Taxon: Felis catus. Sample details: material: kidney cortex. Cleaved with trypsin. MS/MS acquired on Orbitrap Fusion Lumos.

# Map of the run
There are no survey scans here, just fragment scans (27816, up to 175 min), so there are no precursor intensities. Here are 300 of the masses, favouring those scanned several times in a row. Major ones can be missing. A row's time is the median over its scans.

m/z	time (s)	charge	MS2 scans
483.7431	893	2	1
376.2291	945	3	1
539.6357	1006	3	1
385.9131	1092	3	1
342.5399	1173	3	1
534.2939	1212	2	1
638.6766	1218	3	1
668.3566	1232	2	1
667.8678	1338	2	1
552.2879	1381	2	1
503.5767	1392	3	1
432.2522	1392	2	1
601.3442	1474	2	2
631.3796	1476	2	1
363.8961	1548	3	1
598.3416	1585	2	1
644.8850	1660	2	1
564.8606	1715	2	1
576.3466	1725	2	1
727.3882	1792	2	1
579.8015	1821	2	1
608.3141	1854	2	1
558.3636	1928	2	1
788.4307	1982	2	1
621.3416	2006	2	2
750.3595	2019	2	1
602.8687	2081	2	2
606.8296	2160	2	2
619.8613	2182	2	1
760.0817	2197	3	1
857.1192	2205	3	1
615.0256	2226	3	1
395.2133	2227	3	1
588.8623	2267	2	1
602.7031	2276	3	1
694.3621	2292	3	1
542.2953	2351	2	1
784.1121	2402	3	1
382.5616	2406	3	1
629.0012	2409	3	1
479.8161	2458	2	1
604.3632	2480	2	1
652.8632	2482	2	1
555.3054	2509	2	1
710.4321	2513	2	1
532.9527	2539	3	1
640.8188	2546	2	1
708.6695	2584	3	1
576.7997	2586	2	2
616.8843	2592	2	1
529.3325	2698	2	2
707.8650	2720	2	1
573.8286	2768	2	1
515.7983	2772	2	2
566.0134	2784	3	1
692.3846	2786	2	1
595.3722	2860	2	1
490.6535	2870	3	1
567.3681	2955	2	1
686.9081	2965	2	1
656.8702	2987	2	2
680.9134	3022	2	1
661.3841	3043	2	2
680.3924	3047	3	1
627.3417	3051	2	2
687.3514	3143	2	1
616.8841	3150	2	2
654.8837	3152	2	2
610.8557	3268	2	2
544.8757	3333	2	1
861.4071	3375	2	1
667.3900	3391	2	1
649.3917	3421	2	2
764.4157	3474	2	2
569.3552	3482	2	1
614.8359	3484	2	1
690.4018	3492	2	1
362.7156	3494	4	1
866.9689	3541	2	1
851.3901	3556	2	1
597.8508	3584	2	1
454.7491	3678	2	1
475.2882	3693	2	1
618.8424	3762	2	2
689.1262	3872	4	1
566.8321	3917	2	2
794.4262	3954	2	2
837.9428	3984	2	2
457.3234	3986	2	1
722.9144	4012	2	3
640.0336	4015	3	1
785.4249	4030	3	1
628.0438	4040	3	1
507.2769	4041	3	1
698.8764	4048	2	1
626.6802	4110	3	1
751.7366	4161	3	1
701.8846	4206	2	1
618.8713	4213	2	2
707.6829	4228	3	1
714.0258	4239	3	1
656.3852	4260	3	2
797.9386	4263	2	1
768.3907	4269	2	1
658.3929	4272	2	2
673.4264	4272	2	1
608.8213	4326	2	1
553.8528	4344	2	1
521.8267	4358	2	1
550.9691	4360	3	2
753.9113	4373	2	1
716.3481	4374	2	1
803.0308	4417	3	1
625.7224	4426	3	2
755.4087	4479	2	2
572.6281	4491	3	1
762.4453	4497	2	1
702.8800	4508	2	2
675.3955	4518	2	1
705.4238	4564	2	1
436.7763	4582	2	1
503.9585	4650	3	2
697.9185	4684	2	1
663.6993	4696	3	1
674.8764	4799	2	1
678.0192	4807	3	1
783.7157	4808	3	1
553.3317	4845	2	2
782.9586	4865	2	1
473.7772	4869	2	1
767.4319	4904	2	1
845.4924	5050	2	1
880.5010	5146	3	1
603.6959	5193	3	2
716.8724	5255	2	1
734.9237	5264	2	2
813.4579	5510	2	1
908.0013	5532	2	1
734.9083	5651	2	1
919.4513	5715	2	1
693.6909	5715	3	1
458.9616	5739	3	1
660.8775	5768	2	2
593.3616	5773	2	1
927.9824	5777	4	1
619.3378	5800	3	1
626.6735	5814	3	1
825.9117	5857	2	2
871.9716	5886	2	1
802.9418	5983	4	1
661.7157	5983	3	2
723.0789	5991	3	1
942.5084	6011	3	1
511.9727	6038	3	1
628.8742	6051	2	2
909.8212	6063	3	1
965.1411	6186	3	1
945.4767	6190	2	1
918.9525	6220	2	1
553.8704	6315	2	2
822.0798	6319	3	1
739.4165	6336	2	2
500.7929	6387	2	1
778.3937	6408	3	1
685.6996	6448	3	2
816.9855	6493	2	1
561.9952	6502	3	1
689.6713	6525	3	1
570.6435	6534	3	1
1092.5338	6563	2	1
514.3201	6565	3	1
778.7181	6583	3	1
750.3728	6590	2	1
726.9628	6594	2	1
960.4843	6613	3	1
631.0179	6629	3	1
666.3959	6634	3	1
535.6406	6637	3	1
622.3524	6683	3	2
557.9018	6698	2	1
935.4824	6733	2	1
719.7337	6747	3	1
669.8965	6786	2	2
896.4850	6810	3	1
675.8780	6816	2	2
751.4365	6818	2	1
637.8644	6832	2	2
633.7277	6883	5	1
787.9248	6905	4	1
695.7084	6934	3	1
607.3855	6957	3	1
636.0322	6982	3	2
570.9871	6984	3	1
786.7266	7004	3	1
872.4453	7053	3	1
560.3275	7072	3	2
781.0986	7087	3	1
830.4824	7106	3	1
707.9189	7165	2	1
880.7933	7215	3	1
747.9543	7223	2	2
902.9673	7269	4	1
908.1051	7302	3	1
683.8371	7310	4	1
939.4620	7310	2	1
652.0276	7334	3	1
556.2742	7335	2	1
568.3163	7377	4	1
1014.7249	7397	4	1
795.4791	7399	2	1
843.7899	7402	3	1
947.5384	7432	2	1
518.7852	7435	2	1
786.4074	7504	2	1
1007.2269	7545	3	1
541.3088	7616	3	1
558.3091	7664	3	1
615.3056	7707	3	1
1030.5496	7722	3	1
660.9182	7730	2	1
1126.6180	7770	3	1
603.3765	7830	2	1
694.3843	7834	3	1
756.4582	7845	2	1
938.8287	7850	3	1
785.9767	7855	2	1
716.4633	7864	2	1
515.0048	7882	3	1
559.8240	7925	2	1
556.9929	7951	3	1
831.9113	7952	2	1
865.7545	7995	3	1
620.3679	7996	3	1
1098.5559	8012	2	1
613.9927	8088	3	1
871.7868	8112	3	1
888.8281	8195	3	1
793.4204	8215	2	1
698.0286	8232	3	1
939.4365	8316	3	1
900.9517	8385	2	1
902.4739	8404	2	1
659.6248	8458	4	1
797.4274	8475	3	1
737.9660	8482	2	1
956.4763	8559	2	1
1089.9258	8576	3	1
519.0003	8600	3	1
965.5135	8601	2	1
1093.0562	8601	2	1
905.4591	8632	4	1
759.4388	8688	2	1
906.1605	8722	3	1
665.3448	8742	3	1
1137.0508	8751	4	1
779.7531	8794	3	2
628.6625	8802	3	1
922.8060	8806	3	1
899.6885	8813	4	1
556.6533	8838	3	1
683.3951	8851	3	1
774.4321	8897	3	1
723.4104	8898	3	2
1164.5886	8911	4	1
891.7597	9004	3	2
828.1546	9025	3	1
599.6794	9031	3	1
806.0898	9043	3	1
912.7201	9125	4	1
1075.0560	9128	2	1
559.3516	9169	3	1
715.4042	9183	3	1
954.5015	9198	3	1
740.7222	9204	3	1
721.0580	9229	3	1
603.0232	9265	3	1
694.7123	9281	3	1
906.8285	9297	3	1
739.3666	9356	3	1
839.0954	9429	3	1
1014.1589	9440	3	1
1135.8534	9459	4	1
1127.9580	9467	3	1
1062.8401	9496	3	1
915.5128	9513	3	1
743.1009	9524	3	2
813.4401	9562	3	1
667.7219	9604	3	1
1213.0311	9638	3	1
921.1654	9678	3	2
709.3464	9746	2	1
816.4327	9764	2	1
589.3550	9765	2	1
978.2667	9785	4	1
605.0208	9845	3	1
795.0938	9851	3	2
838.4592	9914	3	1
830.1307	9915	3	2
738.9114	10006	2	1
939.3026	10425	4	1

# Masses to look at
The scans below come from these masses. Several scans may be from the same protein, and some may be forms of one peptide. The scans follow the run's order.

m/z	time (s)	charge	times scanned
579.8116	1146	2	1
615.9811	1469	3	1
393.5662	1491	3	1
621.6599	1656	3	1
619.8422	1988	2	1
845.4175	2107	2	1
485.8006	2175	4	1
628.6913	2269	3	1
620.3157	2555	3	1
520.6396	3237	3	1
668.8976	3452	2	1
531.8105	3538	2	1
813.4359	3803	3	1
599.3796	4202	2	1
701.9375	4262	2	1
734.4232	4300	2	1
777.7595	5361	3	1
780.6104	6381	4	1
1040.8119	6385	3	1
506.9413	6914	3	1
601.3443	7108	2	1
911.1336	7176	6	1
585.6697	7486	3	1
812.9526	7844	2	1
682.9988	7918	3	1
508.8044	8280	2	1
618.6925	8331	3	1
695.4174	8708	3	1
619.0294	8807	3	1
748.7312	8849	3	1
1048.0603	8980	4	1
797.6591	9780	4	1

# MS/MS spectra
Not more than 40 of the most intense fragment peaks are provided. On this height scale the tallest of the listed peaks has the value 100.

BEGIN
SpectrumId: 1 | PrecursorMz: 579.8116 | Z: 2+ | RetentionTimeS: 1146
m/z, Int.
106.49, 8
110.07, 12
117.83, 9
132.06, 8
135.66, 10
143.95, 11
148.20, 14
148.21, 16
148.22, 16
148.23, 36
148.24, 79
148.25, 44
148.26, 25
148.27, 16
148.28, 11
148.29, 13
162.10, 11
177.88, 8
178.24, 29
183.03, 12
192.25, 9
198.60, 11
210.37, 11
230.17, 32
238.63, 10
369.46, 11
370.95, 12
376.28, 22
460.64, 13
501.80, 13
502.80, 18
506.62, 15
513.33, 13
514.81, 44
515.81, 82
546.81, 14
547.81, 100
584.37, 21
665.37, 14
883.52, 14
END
Peaks accounted for: nothing assigned
Proposed peptide: not identified

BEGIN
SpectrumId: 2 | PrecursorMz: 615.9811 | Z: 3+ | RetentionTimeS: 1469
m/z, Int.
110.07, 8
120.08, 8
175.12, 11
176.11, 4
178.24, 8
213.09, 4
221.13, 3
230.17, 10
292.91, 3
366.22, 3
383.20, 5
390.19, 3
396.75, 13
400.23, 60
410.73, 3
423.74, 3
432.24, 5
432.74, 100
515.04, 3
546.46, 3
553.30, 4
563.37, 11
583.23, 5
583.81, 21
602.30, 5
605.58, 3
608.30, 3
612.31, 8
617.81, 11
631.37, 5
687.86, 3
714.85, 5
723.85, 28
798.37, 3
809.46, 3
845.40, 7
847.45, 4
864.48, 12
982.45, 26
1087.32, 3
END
Peaks accounted for: 175.12 [y1]; 400.23 [y3]; 612.31 [y5]; 798.37 [y7]; 982.45 [y9]; 864.48 [b5]; 432.74 [b5²⁺]; 553.30 [b8²⁺]; 617.81 [b9²⁺]; 723.85 [b11²⁺]; 383.20 [y3-NH3]; 631.37 [b3-NH3]; 366.22 [b4-H2O²⁺]; 847.45 [b5-NH3]; 423.74 [b5-H2O²⁺]; 714.85 [b11-H2O²⁺]; 213.09 [int(DP)]; 583.23 [int(PSGEPD)]; 230.17 [intact tag]
Proposed peptide: [+229.1629]-RYVTDPSGEPDPQR
Probability: 90%
Could also be: none

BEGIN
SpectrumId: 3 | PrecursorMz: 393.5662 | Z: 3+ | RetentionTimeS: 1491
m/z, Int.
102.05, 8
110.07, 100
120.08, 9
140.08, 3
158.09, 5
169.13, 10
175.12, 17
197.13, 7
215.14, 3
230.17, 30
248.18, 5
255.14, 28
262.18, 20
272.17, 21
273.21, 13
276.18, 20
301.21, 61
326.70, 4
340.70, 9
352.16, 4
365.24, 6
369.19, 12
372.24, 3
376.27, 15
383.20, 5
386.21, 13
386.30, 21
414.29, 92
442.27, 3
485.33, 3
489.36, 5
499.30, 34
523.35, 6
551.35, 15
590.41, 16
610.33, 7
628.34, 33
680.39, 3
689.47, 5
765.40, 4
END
Peaks accounted for: 175.12 [y1]; 272.17 [y2]; 386.21 [y3]; 499.30 [y4]; 628.34 [y5]; 765.40 [y6]; 383.20 [y6²⁺]; 301.21 [b1]; 414.29 [b2]; 551.35 [b3]; 276.18 [b3²⁺]; 680.39 [b4]; 340.70 [b4²⁺]; 158.09 [y1-NH3]; 255.14 [y2-NH3]; 369.19 [y3-NH3]; 610.33 [y5-H2O]; 273.21 [a1]; 386.30 [a2]; 523.35 [a3]; 102.05 [imm E]; 110.07 [imm H]; 230.17 [intact tag]
Proposed peptide: [+229.1629]-ALHELNPR
Probability: 99%
Could also be: none

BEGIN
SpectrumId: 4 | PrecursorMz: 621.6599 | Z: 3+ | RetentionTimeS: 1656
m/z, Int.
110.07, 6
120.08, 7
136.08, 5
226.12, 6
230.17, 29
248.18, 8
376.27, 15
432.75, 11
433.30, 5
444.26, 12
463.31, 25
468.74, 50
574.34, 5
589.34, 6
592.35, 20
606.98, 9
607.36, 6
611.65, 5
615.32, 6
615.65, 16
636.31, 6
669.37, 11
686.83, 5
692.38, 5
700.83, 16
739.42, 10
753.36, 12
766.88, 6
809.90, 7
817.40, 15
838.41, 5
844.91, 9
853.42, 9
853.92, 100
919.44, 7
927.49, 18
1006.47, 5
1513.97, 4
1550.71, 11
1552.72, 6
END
Peaks accounted for: 376.27 [y1]; 463.31 [y2]; 592.35 [y3]; 739.42 [y4]; 927.49 [y6]; 766.88 [y11²⁺]; 468.74 [b6²⁺]; 636.31 [b9²⁺]; 700.83 [b10²⁺]; 574.34 [y3-H2O]; 919.44 [b6-NH3]; 1006.47 [b7-NH3]; 615.65 [precursor-H2O³⁺]; 120.08 [imm F]; 136.08 [imm Y]; 230.17 [intact tag]
Proposed peptide: [+229.1629]-TYNRGDSTFESK[+229.1629]
Probability: 99%
Could also be: none

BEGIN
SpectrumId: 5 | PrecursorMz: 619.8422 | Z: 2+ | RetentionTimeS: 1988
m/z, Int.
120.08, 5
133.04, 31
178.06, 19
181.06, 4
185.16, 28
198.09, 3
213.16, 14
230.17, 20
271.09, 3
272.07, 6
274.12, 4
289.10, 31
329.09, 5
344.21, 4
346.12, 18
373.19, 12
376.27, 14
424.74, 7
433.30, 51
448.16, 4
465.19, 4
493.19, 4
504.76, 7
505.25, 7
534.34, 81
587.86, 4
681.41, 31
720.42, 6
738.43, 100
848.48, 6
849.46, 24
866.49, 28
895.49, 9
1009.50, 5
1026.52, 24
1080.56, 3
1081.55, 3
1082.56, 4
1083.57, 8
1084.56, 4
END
Peaks accounted for: 376.27 [y1]; 433.30 [y2]; 534.34 [y3]; 681.41 [y4]; 738.43 [y5]; 866.49 [y6]; 1026.52 [y7]; 213.16 [b2]; 373.19 [b3]; 720.42 [y5-H2O]; 848.48 [y6-H2O]; 849.46 [y6-NH3]; 424.74 [y6-H2O²⁺]; 1009.50 [y7-NH3]; 504.76 [y7-H2O²⁺]; 505.25 [y7-NH3²⁺]; 185.16 [a2]; 274.12 [int(IC[+57.0215])]; 289.10 [int(C[+57.0215]Q)]; 346.12 [int(C[+57.0215]QG)]; 493.19 [int(C[+57.0215]QGF)]; 120.08 [imm F]; 133.04 [imm C(cam)]; 230.17 [intact tag]
Proposed peptide: VIC[+57.0215]QGFTGK[+229.1629]
Probability: 99%
Could also be: none

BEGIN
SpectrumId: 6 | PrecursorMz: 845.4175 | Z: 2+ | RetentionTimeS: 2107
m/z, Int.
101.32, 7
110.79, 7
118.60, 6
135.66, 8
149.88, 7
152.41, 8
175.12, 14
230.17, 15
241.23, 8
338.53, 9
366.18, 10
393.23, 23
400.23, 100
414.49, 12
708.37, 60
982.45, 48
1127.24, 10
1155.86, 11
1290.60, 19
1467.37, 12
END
Compared with scan 2, this peptide measures about 156.10 Da lighter. The peaks in common include scan 2's y1, y3 and y9. Shifted by that mass: that scan's b5 to 708.37 (b4 here).
Peaks accounted for: 175.12 [y1]; 400.23 [y3]; 982.45 [y9]; 393.23 [b1]; 708.37 [b4]; 1290.60 [b10]; 230.17 [intact tag]
Proposed peptide: [+229.1629]-YVTDPSGEPDPQR
Probability: 90%
Could also be: none

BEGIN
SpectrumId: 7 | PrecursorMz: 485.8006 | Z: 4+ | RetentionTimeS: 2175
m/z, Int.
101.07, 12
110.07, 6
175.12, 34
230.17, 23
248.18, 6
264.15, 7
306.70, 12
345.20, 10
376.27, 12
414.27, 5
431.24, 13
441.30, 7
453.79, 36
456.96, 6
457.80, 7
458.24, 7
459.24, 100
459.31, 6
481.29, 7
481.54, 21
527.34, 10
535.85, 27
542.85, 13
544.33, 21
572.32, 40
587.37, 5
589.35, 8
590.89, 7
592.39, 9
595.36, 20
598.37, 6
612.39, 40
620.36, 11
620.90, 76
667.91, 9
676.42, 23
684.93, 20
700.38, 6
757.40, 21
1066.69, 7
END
Peaks accounted for: 175.12 [y1]; 612.39 [y5]; 306.70 [y5²⁺]; 535.85 [y7²⁺]; 592.39 [y8²⁺]; 620.90 [y9²⁺]; 414.27 [y9³⁺]; 684.93 [y10²⁺]; 456.96 [y10³⁺]; 345.20 [b1]; 459.24 [b2]; 572.32 [b3]; 700.38 [b4]; 757.40 [b5]; 527.34 [y7-NH3²⁺]; 676.42 [y10-NH3²⁺]; 431.24 [a2]; 544.33 [a3]; 481.29 [precursor-H2O⁴⁺]; 481.54 [precursor-NH3⁴⁺]; 441.30 [int(TK[+229.1629]-H2O)]; 459.31 [int(TK[+229.1629])]; 101.07 [imm Q]; 230.17 [intact tag]
Proposed peptide: [+229.1629]-DNIQGITK[+229.1629]PAIRR
Probability: 99%
Could also be: none

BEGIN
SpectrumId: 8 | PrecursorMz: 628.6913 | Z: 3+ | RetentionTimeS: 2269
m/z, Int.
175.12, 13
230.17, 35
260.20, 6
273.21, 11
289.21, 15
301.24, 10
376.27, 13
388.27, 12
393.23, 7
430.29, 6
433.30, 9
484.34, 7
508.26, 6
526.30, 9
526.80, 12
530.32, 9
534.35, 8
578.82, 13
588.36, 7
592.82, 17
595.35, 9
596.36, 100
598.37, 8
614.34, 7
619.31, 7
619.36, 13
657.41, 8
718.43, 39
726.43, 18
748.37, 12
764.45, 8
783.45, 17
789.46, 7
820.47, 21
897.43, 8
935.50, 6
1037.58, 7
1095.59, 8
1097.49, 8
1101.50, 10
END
Peaks accounted for: 376.27 [y1]; 534.35 [y3]; 718.43 [y5]; 789.46 [y6]; 430.29 [b2]; 598.37 [b4]; 726.43 [b5]; 783.45 [b6]; 1095.59 [b9]; 230.17 [intact tag]
Proposed peptide: [+229.1629]-LSPAQGPSQAPSSAK[+229.1629]
Probability: 99%
Could also be: none

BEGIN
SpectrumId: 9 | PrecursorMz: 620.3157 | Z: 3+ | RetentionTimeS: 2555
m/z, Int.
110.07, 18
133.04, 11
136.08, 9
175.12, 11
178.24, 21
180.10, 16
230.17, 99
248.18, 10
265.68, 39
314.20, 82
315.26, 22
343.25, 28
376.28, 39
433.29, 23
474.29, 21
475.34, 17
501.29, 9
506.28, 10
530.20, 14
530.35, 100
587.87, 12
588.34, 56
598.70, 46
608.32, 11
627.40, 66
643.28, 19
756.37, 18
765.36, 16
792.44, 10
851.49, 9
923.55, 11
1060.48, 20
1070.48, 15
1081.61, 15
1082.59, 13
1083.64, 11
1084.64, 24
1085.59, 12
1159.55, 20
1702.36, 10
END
Peaks accounted for: 376.28 [y1]; 433.29 [y2]; 530.35 [y3]; 265.68 [y3²⁺]; 627.40 [y4]; 314.20 [y4²⁺]; 530.20 [b4]; 643.28 [b5]; 756.37 [b6]; 110.07 [imm H]; 133.04 [imm C(cam)]; 136.08 [imm Y]; 230.17 [intact tag]
Proposed peptide: NYDHILSTGC[+57.0215]APPGK[+229.1629]
Probability: 99%
Could also be: none

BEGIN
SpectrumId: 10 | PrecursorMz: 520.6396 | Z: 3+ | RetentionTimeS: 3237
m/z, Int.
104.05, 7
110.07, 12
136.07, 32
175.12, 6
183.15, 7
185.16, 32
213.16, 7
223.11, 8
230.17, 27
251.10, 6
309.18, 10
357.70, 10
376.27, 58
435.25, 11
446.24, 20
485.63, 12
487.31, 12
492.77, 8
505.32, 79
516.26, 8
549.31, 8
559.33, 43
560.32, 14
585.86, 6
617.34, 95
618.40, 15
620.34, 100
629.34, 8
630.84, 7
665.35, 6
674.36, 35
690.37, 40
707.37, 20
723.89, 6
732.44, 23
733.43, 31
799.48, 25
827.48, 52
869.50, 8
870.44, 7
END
Peaks accounted for: 376.27 [y1]; 505.32 [y2]; 620.34 [y3]; 733.43 [y4]; 560.32 [b3]; 617.34 [b4]; 827.48 [b6]; 487.31 [y2-H2O]; 799.48 [a6]; 230.17 [intact tag]
Proposed peptide: [+229.1629]-TTQGPLIDEK[+229.1629]
Probability: 99%
Could also be: none

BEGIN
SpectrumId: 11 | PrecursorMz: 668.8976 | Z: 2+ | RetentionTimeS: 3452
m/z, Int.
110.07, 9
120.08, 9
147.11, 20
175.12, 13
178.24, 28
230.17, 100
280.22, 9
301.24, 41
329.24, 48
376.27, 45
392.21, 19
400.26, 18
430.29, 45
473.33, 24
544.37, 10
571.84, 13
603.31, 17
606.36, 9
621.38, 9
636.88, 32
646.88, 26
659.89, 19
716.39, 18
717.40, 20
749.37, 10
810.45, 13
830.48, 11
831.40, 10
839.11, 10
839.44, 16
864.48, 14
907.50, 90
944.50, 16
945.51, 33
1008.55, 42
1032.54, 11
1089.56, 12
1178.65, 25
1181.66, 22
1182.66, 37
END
Peaks accounted for: 376.27 [y1]; 606.36 [y3]; 810.45 [y5]; 907.50 [y6]; 1008.55 [y7]; 329.24 [b1]; 430.29 [b2]; 301.24 [a1]; 659.89 [precursor-H2O²⁺]; 120.08 [imm F]; 230.17 [intact tag]
Proposed peptide: [+229.1629]-VTPGFTEK[+229.1629]
Probability: 95%
Could also be: none

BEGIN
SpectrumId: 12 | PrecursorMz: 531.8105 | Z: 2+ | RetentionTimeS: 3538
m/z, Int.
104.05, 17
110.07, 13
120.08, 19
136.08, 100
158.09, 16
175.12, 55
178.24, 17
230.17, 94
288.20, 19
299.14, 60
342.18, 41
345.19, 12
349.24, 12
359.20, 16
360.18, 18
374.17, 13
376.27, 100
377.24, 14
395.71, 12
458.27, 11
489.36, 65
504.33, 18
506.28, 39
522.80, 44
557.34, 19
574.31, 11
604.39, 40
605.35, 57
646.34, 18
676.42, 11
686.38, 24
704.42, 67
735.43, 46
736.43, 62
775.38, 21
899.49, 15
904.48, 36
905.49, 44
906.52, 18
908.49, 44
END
Peaks accounted for: 175.12 [y1]; 359.20 [y3]; 458.27 [y4]; 557.34 [y5]; 686.38 [y6]; 377.24 [b1]; 506.28 [b2]; 605.35 [b3]; 704.42 [b4]; 158.09 [y1-NH3]; 342.18 [y3-NH3]; 349.24 [a1]; 676.42 [a4]; 522.80 [precursor-H2O²⁺]; 120.08 [imm F]; 230.17 [intact tag]
Proposed peptide: [+229.1629]-FEVVPSR
Probability: 99%
Could also be: none

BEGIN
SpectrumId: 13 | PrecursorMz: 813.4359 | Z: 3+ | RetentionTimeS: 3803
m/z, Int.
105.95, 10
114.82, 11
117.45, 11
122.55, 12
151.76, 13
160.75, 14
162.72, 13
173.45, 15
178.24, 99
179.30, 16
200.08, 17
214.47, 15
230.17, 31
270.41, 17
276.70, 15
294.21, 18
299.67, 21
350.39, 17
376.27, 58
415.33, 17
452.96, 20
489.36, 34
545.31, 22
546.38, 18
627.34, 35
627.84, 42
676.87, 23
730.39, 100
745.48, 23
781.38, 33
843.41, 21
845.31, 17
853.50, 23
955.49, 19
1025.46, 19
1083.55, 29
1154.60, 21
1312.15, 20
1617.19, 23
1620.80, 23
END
Peaks accounted for: 376.27 [y1]; 489.36 [y2]; 853.50 [y6]; 545.31 [b3]; 730.39 [b5]; 955.49 [b7]; 1083.55 [b8]; 1154.60 [b9]; 230.17 [intact tag]
Proposed peptide: [+229.1629]-VTN[+0.9840]GQPQQATTGTASGGYIK[+229.1629]
Probability: 85%
Could also be: none

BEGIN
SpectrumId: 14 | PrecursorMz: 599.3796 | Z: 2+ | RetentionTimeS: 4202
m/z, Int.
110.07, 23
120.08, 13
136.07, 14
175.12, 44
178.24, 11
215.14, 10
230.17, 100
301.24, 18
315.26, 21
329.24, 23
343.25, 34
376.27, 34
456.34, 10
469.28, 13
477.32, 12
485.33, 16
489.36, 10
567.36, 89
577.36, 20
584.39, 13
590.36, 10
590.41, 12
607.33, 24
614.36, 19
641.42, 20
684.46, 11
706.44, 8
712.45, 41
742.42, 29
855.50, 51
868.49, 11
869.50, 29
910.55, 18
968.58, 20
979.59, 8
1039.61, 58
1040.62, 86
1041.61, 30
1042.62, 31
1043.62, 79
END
Peaks accounted for: 175.12 [y1]; 614.36 [y6]; 742.42 [y7]; 855.50 [y8]; 343.25 [b1]; 456.34 [b2]; 584.39 [b3]; 641.42 [b4]; 712.45 [b5]; 910.55 [b7]; 469.28 [y4-NH3]; 315.26 [a1]; 684.46 [a5]; 230.17 [intact tag]
Proposed peptide: [+229.1629]-LIQGAPTIR
Probability: 99%
Could also be: none

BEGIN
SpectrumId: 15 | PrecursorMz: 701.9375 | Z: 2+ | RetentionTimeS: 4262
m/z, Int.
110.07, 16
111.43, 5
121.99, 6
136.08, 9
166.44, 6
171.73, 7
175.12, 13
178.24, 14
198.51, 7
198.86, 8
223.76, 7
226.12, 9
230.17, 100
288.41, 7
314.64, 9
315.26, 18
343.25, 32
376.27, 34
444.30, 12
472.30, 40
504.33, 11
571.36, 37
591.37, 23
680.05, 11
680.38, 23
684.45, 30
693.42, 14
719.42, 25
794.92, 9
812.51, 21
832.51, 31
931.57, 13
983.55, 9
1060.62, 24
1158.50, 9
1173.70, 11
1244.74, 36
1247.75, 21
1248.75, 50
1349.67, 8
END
Peaks accounted for: 376.27 [y1]; 504.33 [y2]; 591.37 [y3]; 719.42 [y4]; 832.51 [y5]; 931.57 [y6]; 1060.62 [y7]; 343.25 [b1]; 472.30 [b2]; 571.36 [b3]; 684.45 [b4]; 812.51 [b5]; 315.26 [a1]; 444.30 [a2]; 693.42 [precursor-NH3²⁺]; 230.17 [intact tag]
Proposed peptide: [+229.1629]-LEVIQSQK[+229.1629]
Probability: 99%
Could also be: none

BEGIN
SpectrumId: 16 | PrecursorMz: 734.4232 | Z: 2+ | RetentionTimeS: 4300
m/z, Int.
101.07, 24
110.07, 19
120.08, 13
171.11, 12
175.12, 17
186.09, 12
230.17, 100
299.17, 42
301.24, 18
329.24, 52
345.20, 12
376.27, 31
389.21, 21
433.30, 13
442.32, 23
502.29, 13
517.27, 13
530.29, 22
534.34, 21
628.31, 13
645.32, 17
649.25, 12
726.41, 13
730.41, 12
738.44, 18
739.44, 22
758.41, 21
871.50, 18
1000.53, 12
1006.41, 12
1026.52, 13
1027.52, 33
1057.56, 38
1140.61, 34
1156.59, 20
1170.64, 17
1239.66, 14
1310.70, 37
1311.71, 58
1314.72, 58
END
Against scan 5, this peptide measures about 229.16 Da heavier. The peaks in common include scan 5's y1, y2, y3, y5 and y7. Moved by the same mass: scan 5's b2 to 442.32.
Peaks accounted for: 376.27 [y1]; 433.30 [y2]; 534.34 [y3]; 738.44 [y5]; 1026.52 [y7]; 329.24 [b1]; 442.32 [b2]; 730.41 [b4]; 301.24 [a1]; 101.07 [imm Q]; 120.08 [imm F]; 230.17 [intact tag]
Proposed peptide: [+229.1629]-VIC[+57.0215]QGFTGK[+229.1629]
Probability: 99%
Could also be: none

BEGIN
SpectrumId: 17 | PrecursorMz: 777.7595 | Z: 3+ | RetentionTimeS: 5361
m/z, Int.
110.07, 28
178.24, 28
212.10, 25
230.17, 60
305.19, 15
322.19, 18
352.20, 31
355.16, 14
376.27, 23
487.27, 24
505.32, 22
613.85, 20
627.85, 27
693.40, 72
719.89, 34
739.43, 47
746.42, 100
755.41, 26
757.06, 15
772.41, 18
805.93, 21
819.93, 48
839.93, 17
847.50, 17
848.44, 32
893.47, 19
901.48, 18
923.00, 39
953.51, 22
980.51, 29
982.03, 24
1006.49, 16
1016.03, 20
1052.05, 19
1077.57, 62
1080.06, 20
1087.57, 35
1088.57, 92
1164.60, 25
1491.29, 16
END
Peaks accounted for: 693.40 [y7]; 893.47 [y9]; 980.51 [y10]; 1077.57 [y11]; 1164.60 [y12]; 923.00 [y18²⁺]; 1016.03 [y20²⁺]; 487.27 [b3]; 322.19 [b4²⁺]; 627.85 [b10²⁺]; 719.89 [b12²⁺]; 755.41 [b13²⁺]; 819.93 [b14²⁺]; 848.44 [b15²⁺]; 953.51 [b17²⁺]; 982.03 [b18²⁺]; 352.20 [y3-NH3]; 739.43 [b5-NH3]; 746.42 [b13-H2O²⁺]; 839.93 [b15-NH3²⁺]; 212.10 [int(PN)]; 355.16 [int(AEGP)]; 230.17 [intact tag]
Proposed peptide: [+229.1629]-AADRLPNLSSPSAEGPLGPPR
Probability: 99%
Could also be: none

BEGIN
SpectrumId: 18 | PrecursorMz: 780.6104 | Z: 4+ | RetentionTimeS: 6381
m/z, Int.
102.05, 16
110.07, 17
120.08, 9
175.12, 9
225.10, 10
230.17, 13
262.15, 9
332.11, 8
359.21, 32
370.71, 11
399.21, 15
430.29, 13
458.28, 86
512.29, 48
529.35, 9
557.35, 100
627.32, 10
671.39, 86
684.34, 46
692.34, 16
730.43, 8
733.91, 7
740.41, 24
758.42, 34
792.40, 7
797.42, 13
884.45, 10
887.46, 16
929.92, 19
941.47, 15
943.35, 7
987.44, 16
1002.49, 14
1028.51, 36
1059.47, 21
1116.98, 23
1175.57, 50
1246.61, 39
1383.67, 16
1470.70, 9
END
Peaks accounted for: 175.12 [y1]; 262.15 [y2]; 399.21 [y3]; 512.29 [y4]; 627.32 [y5]; 684.34 [y6]; 797.42 [y7]; 884.45 [y8]; 941.47 [y9]; 1028.51 [y10]; 1175.57 [y11]; 1246.61 [y12]; 1383.67 [y13]; 692.34 [y13²⁺]; 1470.70 [y14]; 792.40 [y15²⁺]; 929.92 [y17²⁺]; 987.44 [y18²⁺]; 1059.47 [y20²⁺]; 1116.98 [y21²⁺]; 359.21 [b1]; 458.28 [b2]; 557.35 [b3]; 671.39 [b4]; 758.42 [b5]; 887.46 [b6]; 1002.49 [b7]; 740.41 [b5-H2O]; 430.29 [a2]; 529.35 [a3]; 730.43 [a5]; 225.10 [int(SH)]; 332.11 [int(SED)]; 102.05 [imm E]; 110.07 [imm H]; 120.08 [imm F]; 230.17 [intact tag]
Proposed peptide: [+229.1629]-EVVNSEDGSDC[+57.0215]DLSHAFSGSLGDLHSR
Probability: 99%
Could also be: none

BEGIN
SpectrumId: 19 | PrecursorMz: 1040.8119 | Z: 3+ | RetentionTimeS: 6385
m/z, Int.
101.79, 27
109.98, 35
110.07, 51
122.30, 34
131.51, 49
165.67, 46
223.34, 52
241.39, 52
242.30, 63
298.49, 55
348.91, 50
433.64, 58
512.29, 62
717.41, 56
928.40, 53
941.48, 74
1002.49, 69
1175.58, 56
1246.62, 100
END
Peaks accounted for: 512.29 [y4]; 941.48 [y9]; 1175.58 [y11]; 1246.62 [y12]; 1002.49 [b7]; 928.40 [b15-H2O²⁺]; 110.07 [imm H]
Proposed peptide: [+229.1629]-EVVNSEDGSDC[+57.0215]DLSHAFSGSLGDLHSR via the M+1 peak
Probability: 60%
Could also be: none

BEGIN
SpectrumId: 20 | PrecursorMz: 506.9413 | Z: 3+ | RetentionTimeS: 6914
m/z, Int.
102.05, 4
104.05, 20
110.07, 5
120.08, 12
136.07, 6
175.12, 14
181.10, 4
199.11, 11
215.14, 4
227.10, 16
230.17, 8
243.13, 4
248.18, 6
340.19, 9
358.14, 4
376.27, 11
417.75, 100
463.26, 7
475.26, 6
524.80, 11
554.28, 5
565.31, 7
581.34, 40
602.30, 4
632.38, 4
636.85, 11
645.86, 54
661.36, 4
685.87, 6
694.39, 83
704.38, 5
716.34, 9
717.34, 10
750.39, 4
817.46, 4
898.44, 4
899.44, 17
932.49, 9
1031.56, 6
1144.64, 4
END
Peaks accounted for: 175.12 [y1]; 565.31 [y4]; 417.75 [y6²⁺]; 475.26 [y7²⁺]; 524.80 [y8²⁺]; 581.34 [y9²⁺]; 645.86 [y10²⁺]; 694.39 [y11²⁺]; 463.26 [y11³⁺]; 358.14 [b3]; 704.38 [y5-NH3]; 817.46 [y6-NH3]; 932.49 [y7-NH3]; 1031.56 [y8-NH3]; 1144.64 [y9-NH3]; 636.85 [y10-H2O²⁺]; 685.87 [y11-NH3²⁺]; 199.11 [int(PE-CO)]; 215.14 [int(EL-CO)]; 227.10 [int(PE)]; 243.13 [int(EL)]; 340.19 [int(PEL)]; 554.28 [int(PELVD)]; 102.05 [imm E]; 104.05 [imm M]; 136.07 [imm Y]
Proposed peptide: MPELVDLRQYVR
Probability: 99%
Could also be: none

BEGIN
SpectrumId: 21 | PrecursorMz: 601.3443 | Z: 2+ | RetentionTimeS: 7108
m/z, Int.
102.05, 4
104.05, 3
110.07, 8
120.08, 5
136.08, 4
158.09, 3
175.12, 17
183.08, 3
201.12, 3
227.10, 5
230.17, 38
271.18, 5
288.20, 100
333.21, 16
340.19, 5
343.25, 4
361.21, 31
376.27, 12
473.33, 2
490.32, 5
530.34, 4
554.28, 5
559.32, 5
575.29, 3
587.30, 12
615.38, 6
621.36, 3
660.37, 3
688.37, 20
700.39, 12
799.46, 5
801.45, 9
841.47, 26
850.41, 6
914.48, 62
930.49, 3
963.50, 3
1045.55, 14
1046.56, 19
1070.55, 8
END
Peaks accounted for: 175.12 [y1]; 288.20 [y2]; 615.38 [y5]; 841.47 [y7]; 361.21 [b1]; 587.30 [b3]; 700.39 [b4]; 799.46 [b5]; 914.48 [b6]; 158.09 [y1-NH3]; 271.18 [y2-NH3]; 333.21 [a1]; 227.10 [int(PE)]; 340.19 [int(PEL)]; 554.28 [int(PELVD)]; 102.05 [imm E]; 104.05 [imm M]; 230.17 [intact tag]
Proposed peptide: [+229.1629]-MPELVDLR
Probability: 99%
Could also be: none

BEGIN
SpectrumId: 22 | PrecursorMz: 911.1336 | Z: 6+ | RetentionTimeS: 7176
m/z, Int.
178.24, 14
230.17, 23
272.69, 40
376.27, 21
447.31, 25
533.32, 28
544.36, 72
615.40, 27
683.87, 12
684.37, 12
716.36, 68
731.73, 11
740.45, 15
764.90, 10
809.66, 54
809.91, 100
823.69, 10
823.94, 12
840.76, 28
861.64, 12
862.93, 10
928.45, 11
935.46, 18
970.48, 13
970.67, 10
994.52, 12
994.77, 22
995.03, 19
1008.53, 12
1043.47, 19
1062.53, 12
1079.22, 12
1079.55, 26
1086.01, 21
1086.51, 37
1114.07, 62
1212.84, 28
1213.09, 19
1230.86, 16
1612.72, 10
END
Peaks accounted for: 376.27 [y1]; 447.31 [y2]; 544.36 [y3]; 272.69 [y3²⁺]; 615.40 [y4]; 1114.07 [y16²⁺]; 716.36 [b4]; 928.45 [b6]; 1043.47 [b7]; 764.90 [b9²⁺]; 935.46 [b12²⁺]; 1086.01 [b14²⁺]; 1008.53 [b19³⁺]; 1079.22 [b21³⁺]; 740.45 [int(PDAVK[+229.1629])]; 230.17 [intact tag]; 1079.55 [b21³⁺ M+1]; 1086.51 [b14²⁺ M+1]
Proposed peptide: [+229.1629]-EIEDPDDQK[+229.1629]PEDWDERPK[+229.1629]IPDPDAVK[+229.1629]PDDWDEDAPAK[+229.1629]
Probability: 90%
Could also be: none

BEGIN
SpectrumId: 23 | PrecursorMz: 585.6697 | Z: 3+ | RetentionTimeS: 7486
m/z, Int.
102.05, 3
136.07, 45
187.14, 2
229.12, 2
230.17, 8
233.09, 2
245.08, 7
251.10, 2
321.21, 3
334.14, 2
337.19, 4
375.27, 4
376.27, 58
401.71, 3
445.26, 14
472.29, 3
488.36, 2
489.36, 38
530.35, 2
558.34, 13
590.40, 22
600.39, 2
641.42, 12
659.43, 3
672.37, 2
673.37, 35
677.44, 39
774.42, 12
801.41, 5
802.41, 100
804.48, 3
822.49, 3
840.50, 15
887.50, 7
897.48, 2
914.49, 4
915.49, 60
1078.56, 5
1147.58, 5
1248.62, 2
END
Peaks accounted for: 376.27 [y1]; 489.36 [y2]; 590.40 [y3]; 677.44 [y4]; 840.50 [y5]; 445.26 [b2]; 558.34 [b3]; 673.37 [b4]; 802.41 [b5]; 915.49 [b6]; 1078.56 [b7]; 659.43 [y4-H2O]; 822.49 [y5-H2O]; 897.48 [b6-H2O]; 1147.58 [b8-H2O]; 1248.62 [b9-H2O]; 530.35 [a3]; 774.42 [a5]; 887.50 [a6]; 229.12 [int(ID)]; 233.09 [int(YS-H2O)]; 245.08 [int(DE)]; 251.10 [int(YS)]; 102.05 [imm E]; 136.07 [imm Y]; 230.17 [intact tag]
Proposed peptide: [+229.1629]-SQIDELYSTIK[+229.1629]
Probability: 99%
Could also be: none

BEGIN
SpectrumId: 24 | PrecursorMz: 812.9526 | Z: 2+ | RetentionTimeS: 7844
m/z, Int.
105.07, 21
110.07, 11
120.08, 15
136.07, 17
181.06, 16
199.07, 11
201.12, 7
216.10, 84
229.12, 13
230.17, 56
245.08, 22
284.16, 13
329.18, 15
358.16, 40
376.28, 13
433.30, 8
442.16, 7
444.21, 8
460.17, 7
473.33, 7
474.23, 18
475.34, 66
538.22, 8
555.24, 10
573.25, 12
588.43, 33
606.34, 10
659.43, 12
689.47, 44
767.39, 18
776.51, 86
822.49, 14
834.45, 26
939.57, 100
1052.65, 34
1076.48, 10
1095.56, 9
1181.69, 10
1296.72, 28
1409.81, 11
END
Peaks accounted for: 475.34 [y2]; 588.43 [y3]; 689.47 [y4]; 776.51 [y5]; 939.57 [y6]; 1052.65 [y7]; 1181.69 [y8]; 1296.72 [y9]; 1409.81 [y10]; 216.10 [b2]; 329.18 [b3]; 444.21 [b4]; 573.25 [b5]; 199.07 [b2-NH3]; 555.24 [b5-H2O]; 201.12 [int(ID-CO)]; 229.12 [int(ID)]; 245.08 [int(DE)]; 358.16 [int(IDE)]; 659.43 [int(STIK[+229.1629])]; 136.07 [imm Y]; 230.17 [intact tag]
Proposed peptide: SQIDELYSTIK[+229.1629]V
Probability: 99%
Could also be: none

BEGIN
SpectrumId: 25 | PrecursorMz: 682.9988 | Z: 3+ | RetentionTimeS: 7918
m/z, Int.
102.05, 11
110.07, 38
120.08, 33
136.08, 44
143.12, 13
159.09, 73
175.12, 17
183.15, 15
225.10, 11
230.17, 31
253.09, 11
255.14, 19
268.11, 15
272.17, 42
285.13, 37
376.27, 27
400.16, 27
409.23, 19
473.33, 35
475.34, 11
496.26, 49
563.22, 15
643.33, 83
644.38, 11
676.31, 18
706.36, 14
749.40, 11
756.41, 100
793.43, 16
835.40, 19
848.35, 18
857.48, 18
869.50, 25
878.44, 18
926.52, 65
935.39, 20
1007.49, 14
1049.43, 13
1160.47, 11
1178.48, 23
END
Peaks accounted for: nothing assigned
Proposed peptide: unidentified

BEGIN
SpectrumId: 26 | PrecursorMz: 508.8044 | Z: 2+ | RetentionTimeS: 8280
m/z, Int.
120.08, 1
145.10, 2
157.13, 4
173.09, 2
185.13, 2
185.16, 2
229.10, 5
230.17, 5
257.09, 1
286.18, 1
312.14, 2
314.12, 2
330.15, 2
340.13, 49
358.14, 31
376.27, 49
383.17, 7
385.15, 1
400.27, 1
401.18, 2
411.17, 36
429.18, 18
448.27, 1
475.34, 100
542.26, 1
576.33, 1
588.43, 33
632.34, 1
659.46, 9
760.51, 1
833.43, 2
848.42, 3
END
Peaks accounted for: 376.27 [y1]; 659.46 [y4]; 358.14 [b3]; 340.13 [b3-H2O]; 330.15 [a3]; 230.17 [intact tag]
Proposed peptide: [+42.0106]-M[+15.9949]APIGLK[+229.1629]
Probability: 85%
Could also be: none

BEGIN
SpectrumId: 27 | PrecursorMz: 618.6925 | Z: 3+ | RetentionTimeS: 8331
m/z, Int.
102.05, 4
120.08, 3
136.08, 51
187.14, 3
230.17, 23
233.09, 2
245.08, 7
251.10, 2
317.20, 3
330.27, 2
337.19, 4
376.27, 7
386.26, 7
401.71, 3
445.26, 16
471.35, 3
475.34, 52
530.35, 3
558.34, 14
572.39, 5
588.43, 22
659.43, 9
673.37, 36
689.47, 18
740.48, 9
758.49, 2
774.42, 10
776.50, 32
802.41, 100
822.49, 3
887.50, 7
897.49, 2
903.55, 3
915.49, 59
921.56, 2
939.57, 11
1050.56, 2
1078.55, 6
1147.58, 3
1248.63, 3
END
Against scan 24, this peptide measures about 229.17 Da heavier. The peaks in common include that scan's y2, y3, y4, y5 and y6. Shifted by that mass: scan 24's b2 to 445.26, b3 to 558.34, b4 to 673.37, b5 to 802.41.
Peaks accounted for: 475.34 [y2]; 588.43 [y3]; 689.47 [y4]; 776.50 [y5]; 939.57 [y6]; 317.20 [b1]; 445.26 [b2]; 558.34 [b3]; 673.37 [b4]; 802.41 [b5]; 915.49 [b6]; 1078.55 [b7]; 758.49 [y5-H2O]; 921.56 [y6-H2O]; 897.49 [b6-H2O]; 1147.58 [b8-H2O]; 1248.63 [b9-H2O]; 530.35 [a3]; 774.42 [a5]; 887.50 [a6]; 1050.56 [a7]; 233.09 [int(YS-H2O)]; 245.08 [int(DE)]; 251.10 [int(YS)]; 471.35 [int(IK[+229.1629])]; 572.39 [int(TIK[+229.1629])]; 659.43 [int(STIK[+229.1629])]; 102.05 [imm E]; 136.08 [imm Y]; 230.17 [intact tag]
Proposed peptide: [+229.1629]-SQIDELYSTIK[+229.1629]V
Probability: 99%
Could also be: none

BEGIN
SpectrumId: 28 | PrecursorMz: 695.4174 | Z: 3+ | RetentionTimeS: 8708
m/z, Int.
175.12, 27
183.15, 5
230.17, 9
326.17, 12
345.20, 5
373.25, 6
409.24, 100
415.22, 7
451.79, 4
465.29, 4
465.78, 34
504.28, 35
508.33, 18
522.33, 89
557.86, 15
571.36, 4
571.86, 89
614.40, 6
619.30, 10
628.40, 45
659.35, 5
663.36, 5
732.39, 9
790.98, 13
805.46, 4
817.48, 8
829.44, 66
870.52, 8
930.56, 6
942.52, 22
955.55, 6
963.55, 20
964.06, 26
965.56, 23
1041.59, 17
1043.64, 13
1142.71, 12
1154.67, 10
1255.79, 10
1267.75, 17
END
Peaks accounted for: 175.12 [y1]; 504.28 [y4]; 619.30 [y5]; 732.39 [y6]; 829.44 [y7]; 415.22 [y7²⁺]; 942.52 [y8]; 1041.59 [y9]; 1154.67 [y10]; 1267.75 [y11]; 870.52 [y13²⁺]; 345.20 [b1]; 817.48 [b3]; 409.24 [b3²⁺]; 930.56 [b4]; 465.78 [b4²⁺]; 1043.64 [b5]; 522.33 [b5²⁺]; 1142.71 [b6]; 571.86 [b6²⁺]; 1255.79 [b7]; 628.40 [b7²⁺]; 790.98 [b10²⁺]; 326.17 [int(PLD)]; 230.17 [intact tag]
Proposed peptide: [+229.1629]-DK[+229.1629]DILVLPLDLTDR
Probability: 99%
Could also be: none

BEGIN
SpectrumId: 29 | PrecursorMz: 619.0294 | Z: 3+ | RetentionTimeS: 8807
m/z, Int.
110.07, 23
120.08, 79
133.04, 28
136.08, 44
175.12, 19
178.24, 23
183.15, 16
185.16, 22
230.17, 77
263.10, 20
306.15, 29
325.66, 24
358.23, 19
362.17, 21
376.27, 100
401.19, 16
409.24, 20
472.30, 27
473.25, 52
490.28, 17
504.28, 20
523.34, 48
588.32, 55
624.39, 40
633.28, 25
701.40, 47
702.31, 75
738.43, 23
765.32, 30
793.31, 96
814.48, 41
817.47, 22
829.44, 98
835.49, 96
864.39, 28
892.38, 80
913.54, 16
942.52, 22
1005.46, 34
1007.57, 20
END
Relative to scan 28, this peptide measures about 229.16 Da lighter. The peaks in common include scan 28's y1, y4, y7 and y8. Shifted by that mass: scan 28's b3 to 588.32, b4 to 701.40, b5 to 814.48.
Peaks accounted for: 175.12 [y1]; 504.28 [y4]; 829.44 [y7]; 942.52 [y8]; 588.32 [b3]; 701.40 [b4]; 814.48 [b5]; 230.17 [intact tag]
Proposed peptide: DK[+229.1629]DILVLPLDLTDR
Probability: 99%
Could also be: none

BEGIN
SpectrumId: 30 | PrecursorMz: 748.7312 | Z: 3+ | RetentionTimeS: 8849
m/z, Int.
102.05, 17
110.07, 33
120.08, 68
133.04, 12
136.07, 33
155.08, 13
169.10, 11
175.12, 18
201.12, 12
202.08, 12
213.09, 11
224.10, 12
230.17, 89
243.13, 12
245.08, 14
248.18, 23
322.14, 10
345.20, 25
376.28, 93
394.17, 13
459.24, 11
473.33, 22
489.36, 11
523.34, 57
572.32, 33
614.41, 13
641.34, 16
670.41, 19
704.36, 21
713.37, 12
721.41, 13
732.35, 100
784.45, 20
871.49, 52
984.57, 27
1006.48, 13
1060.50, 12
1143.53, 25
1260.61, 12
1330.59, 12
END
Peaks accounted for: 376.28 [y1]; 523.34 [y2]; 670.41 [y3]; 784.45 [y4]; 871.49 [y5]; 984.57 [y6]; 345.20 [b1]; 459.24 [b2]; 572.32 [b3]; 732.35 [b4]; 1060.50 [b8]; 1260.61 [b10]; 1143.53 [b9-H2O]; 704.36 [a4]; 201.12 [int(TV)]; 202.08 [int(SN)]; 120.08 [imm F]; 133.04 [imm C(cam)]; 230.17 [intact tag]
Proposed peptide: [+229.1629]-N[+0.9840]NLC[+57.0215]PSGSTVISNFFK[+229.1629]
Probability: 95%
Could also be: none

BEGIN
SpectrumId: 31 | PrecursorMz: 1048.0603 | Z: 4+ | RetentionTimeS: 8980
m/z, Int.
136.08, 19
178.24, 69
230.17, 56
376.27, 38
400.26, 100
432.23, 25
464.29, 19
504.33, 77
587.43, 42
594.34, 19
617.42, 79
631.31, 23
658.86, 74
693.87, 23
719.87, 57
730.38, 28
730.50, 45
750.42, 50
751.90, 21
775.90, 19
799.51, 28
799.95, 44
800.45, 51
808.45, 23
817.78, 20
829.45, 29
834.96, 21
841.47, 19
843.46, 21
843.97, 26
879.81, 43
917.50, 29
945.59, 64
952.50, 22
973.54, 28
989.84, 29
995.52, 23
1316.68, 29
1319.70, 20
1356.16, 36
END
Peaks accounted for: 376.27 [y1]; 504.33 [y2]; 617.42 [y3]; 730.50 [y4]; 945.59 [y7]; 587.43 [b1]; 799.51 [b3]; 400.26 [b3²⁺]; 464.29 [b4²⁺]; 594.34 [b6²⁺]; 658.86 [b7²⁺]; 751.90 [b8²⁺]; 808.45 [b9²⁺]; 817.78 [b14³⁺]; 841.47 [b15³⁺]; 879.81 [b16³⁺]; 952.50 [b18³⁺]; 995.52 [b19³⁺]; 136.08 [imm Y]; 230.17 [intact tag]
Proposed peptide: [+229.1629]-K[+229.1629]PDQPYEWLSYK[+229.1629]EVADMSEC[+57.0215]VGSALIQK[+229.1629] via the M+1 peak
Probability: 99%
Could also be: none

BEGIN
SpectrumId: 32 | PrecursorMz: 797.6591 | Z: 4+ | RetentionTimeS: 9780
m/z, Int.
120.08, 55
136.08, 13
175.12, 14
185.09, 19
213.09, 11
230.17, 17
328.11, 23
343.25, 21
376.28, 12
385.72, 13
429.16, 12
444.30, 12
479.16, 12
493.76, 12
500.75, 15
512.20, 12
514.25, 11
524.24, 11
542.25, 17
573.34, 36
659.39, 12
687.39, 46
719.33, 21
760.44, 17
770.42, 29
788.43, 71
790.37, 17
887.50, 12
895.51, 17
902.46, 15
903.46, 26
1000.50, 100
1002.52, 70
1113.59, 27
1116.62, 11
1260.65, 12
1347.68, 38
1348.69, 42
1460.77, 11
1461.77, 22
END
Peaks accounted for: 175.12 [y1]; 719.33 [y5]; 790.37 [y6]; 903.46 [y7]; 1000.50 [y8]; 500.75 [y8²⁺]; 1113.59 [y9]; 1260.65 [y10]; 1347.68 [y11]; 1460.77 [y12]; 343.25 [b1]; 444.30 [b2]; 573.34 [b3]; 687.39 [b4]; 788.43 [b5]; 887.50 [b6]; 1002.52 [b7]; 770.42 [b5-H2O]; 659.39 [a4]; 760.44 [a5]; 185.09 [int(PS)]; 213.09 [int(DP)]; 328.11 [int(PDD)]; 429.16 [int(PDDT)]; 512.20 [int(PSPDD)]; 542.25 [int(PDDTL)]; 120.08 [imm F]; 230.17 [intact tag]; 1348.69 [y11 M+1]
Proposed peptide: [+229.1629]-ITENTVDPSPDDTLISFLPLAHMFER
Probability: 99%
Could also be: none

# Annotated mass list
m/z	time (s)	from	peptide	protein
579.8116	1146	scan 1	unlabelled	-
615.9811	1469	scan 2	[+229.1629]-RYVTDPSGEPDPQR	NDUFB7
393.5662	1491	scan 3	[+229.1629]-ALHELNPR	C9orf64
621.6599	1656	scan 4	[+229.1629]-TYNRGDSTFESK[+229.1629]	FGA
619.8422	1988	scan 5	VIC[+57.0215]QGFTGK[+229.1629]	SUCLG1
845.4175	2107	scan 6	[+229.1629]-YVTDPSGEPDPQR	NDUFB7
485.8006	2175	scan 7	[+229.1629]-DNIQGITK[+229.1629]PAIRR	Histone H4 (A0ABI7YUK7)
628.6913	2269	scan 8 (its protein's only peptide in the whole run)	[+229.1629]-LSPAQGPSQAPSSAK[+229.1629]	WDR91 (rests on one peptide)
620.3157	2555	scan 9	NYDHILSTGC[+57.0215]APPGK[+229.1629]	GNMT
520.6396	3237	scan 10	[+229.1629]-TTQGPLIDEK[+229.1629]	ALDH5A1
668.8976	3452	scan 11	[+229.1629]-VTPGFTEK[+229.1629]	ACSF3
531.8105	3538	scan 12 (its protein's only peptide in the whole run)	[+229.1629]-FEVVPSR	ASMTL (rests on one peptide)
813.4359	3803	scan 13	[+229.1629]-VTN[+0.9840]GQPQQATTGTASGGYIK[+229.1629]	SNAP23
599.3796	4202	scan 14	[+229.1629]-LIQGAPTIR	FRZB
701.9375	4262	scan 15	[+229.1629]-LEVIQSQK[+229.1629]	PTPN6
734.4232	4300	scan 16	[+229.1629]-VIC[+57.0215]QGFTGK[+229.1629]	SUCLG1
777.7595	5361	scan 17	[+229.1629]-AADRLPNLSSPSAEGPLGPPR	TOM1
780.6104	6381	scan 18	[+229.1629]-EVVNSEDGSDC[+57.0215]DLSHAFSGSLGDLHSR	FGA
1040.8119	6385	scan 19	[+229.1629]-EVVNSEDGSDC[+57.0215]DLSHAFSGSLGDLHSR via the M+1 peak (uncertain)	FGA, if the peptide is right
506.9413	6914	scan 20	MPELVDLRQYVR	ACSL1
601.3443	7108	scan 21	[+229.1629]-MPELVDLR	ACSL1
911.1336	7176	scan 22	[+229.1629]-EIEDPDDQK[+229.1629]PEDWDERPK[+229.1629]IPDPDAVK[+229.1629]PDDWDEDAPAK[+229.1629]	CANX
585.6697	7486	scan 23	[+229.1629]-SQIDELYSTIK[+229.1629]	ACSL1
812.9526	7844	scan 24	SQIDELYSTIK[+229.1629]V	ACSL1
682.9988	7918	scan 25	unlabelled	-
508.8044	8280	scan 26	[+42.0106]-M[+15.9949]APIGLK[+229.1629]	STXBP1
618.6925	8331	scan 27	[+229.1629]-SQIDELYSTIK[+229.1629]V	ACSL1
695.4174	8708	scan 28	[+229.1629]-DK[+229.1629]DILVLPLDLTDR	DHRS7
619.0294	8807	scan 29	DK[+229.1629]DILVLPLDLTDR	DHRS7
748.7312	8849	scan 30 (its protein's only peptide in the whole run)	[+229.1629]-N[+0.9840]NLC[+57.0215]PSGSTVISNFFK[+229.1629]	CD81 (rests on one peptide)
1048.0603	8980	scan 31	[+229.1629]-K[+229.1629]PDQPYEWLSYK[+229.1629]EVADMSEC[+57.0215]VGSALIQK[+229.1629] via the M+1 peak	ACSL1
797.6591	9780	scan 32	[+229.1629]-ITENTVDPSPDDTLISFLPLAHMFER	ACSL1

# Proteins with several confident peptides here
- Scans 2 and 6: 2 peptides of NADH dehydrogenase [ubiquinone] 1 beta subcomplex subunit 7 (NDUFB7, A0ABI8AS26). These scans cover residues 8-21 of its 128 residues.
- Scans 4 and 18: 2 peptides of Fibrinogen alpha chain (FGA, A0ABI7Z0H7). These scans cover residues 525-551 and 616-627 of its 901 residues. Scan 19 may belong here too.
- Scans 20, 21, 23, 24, 27, 31 and 32: 6 peptides of Long-chain-fatty-acid--CoA ligase (ACSL1, A0ABI7X0L3). These scans cover residues 12-23, 113-140, 303-328 and 687-698 of its 698 residues.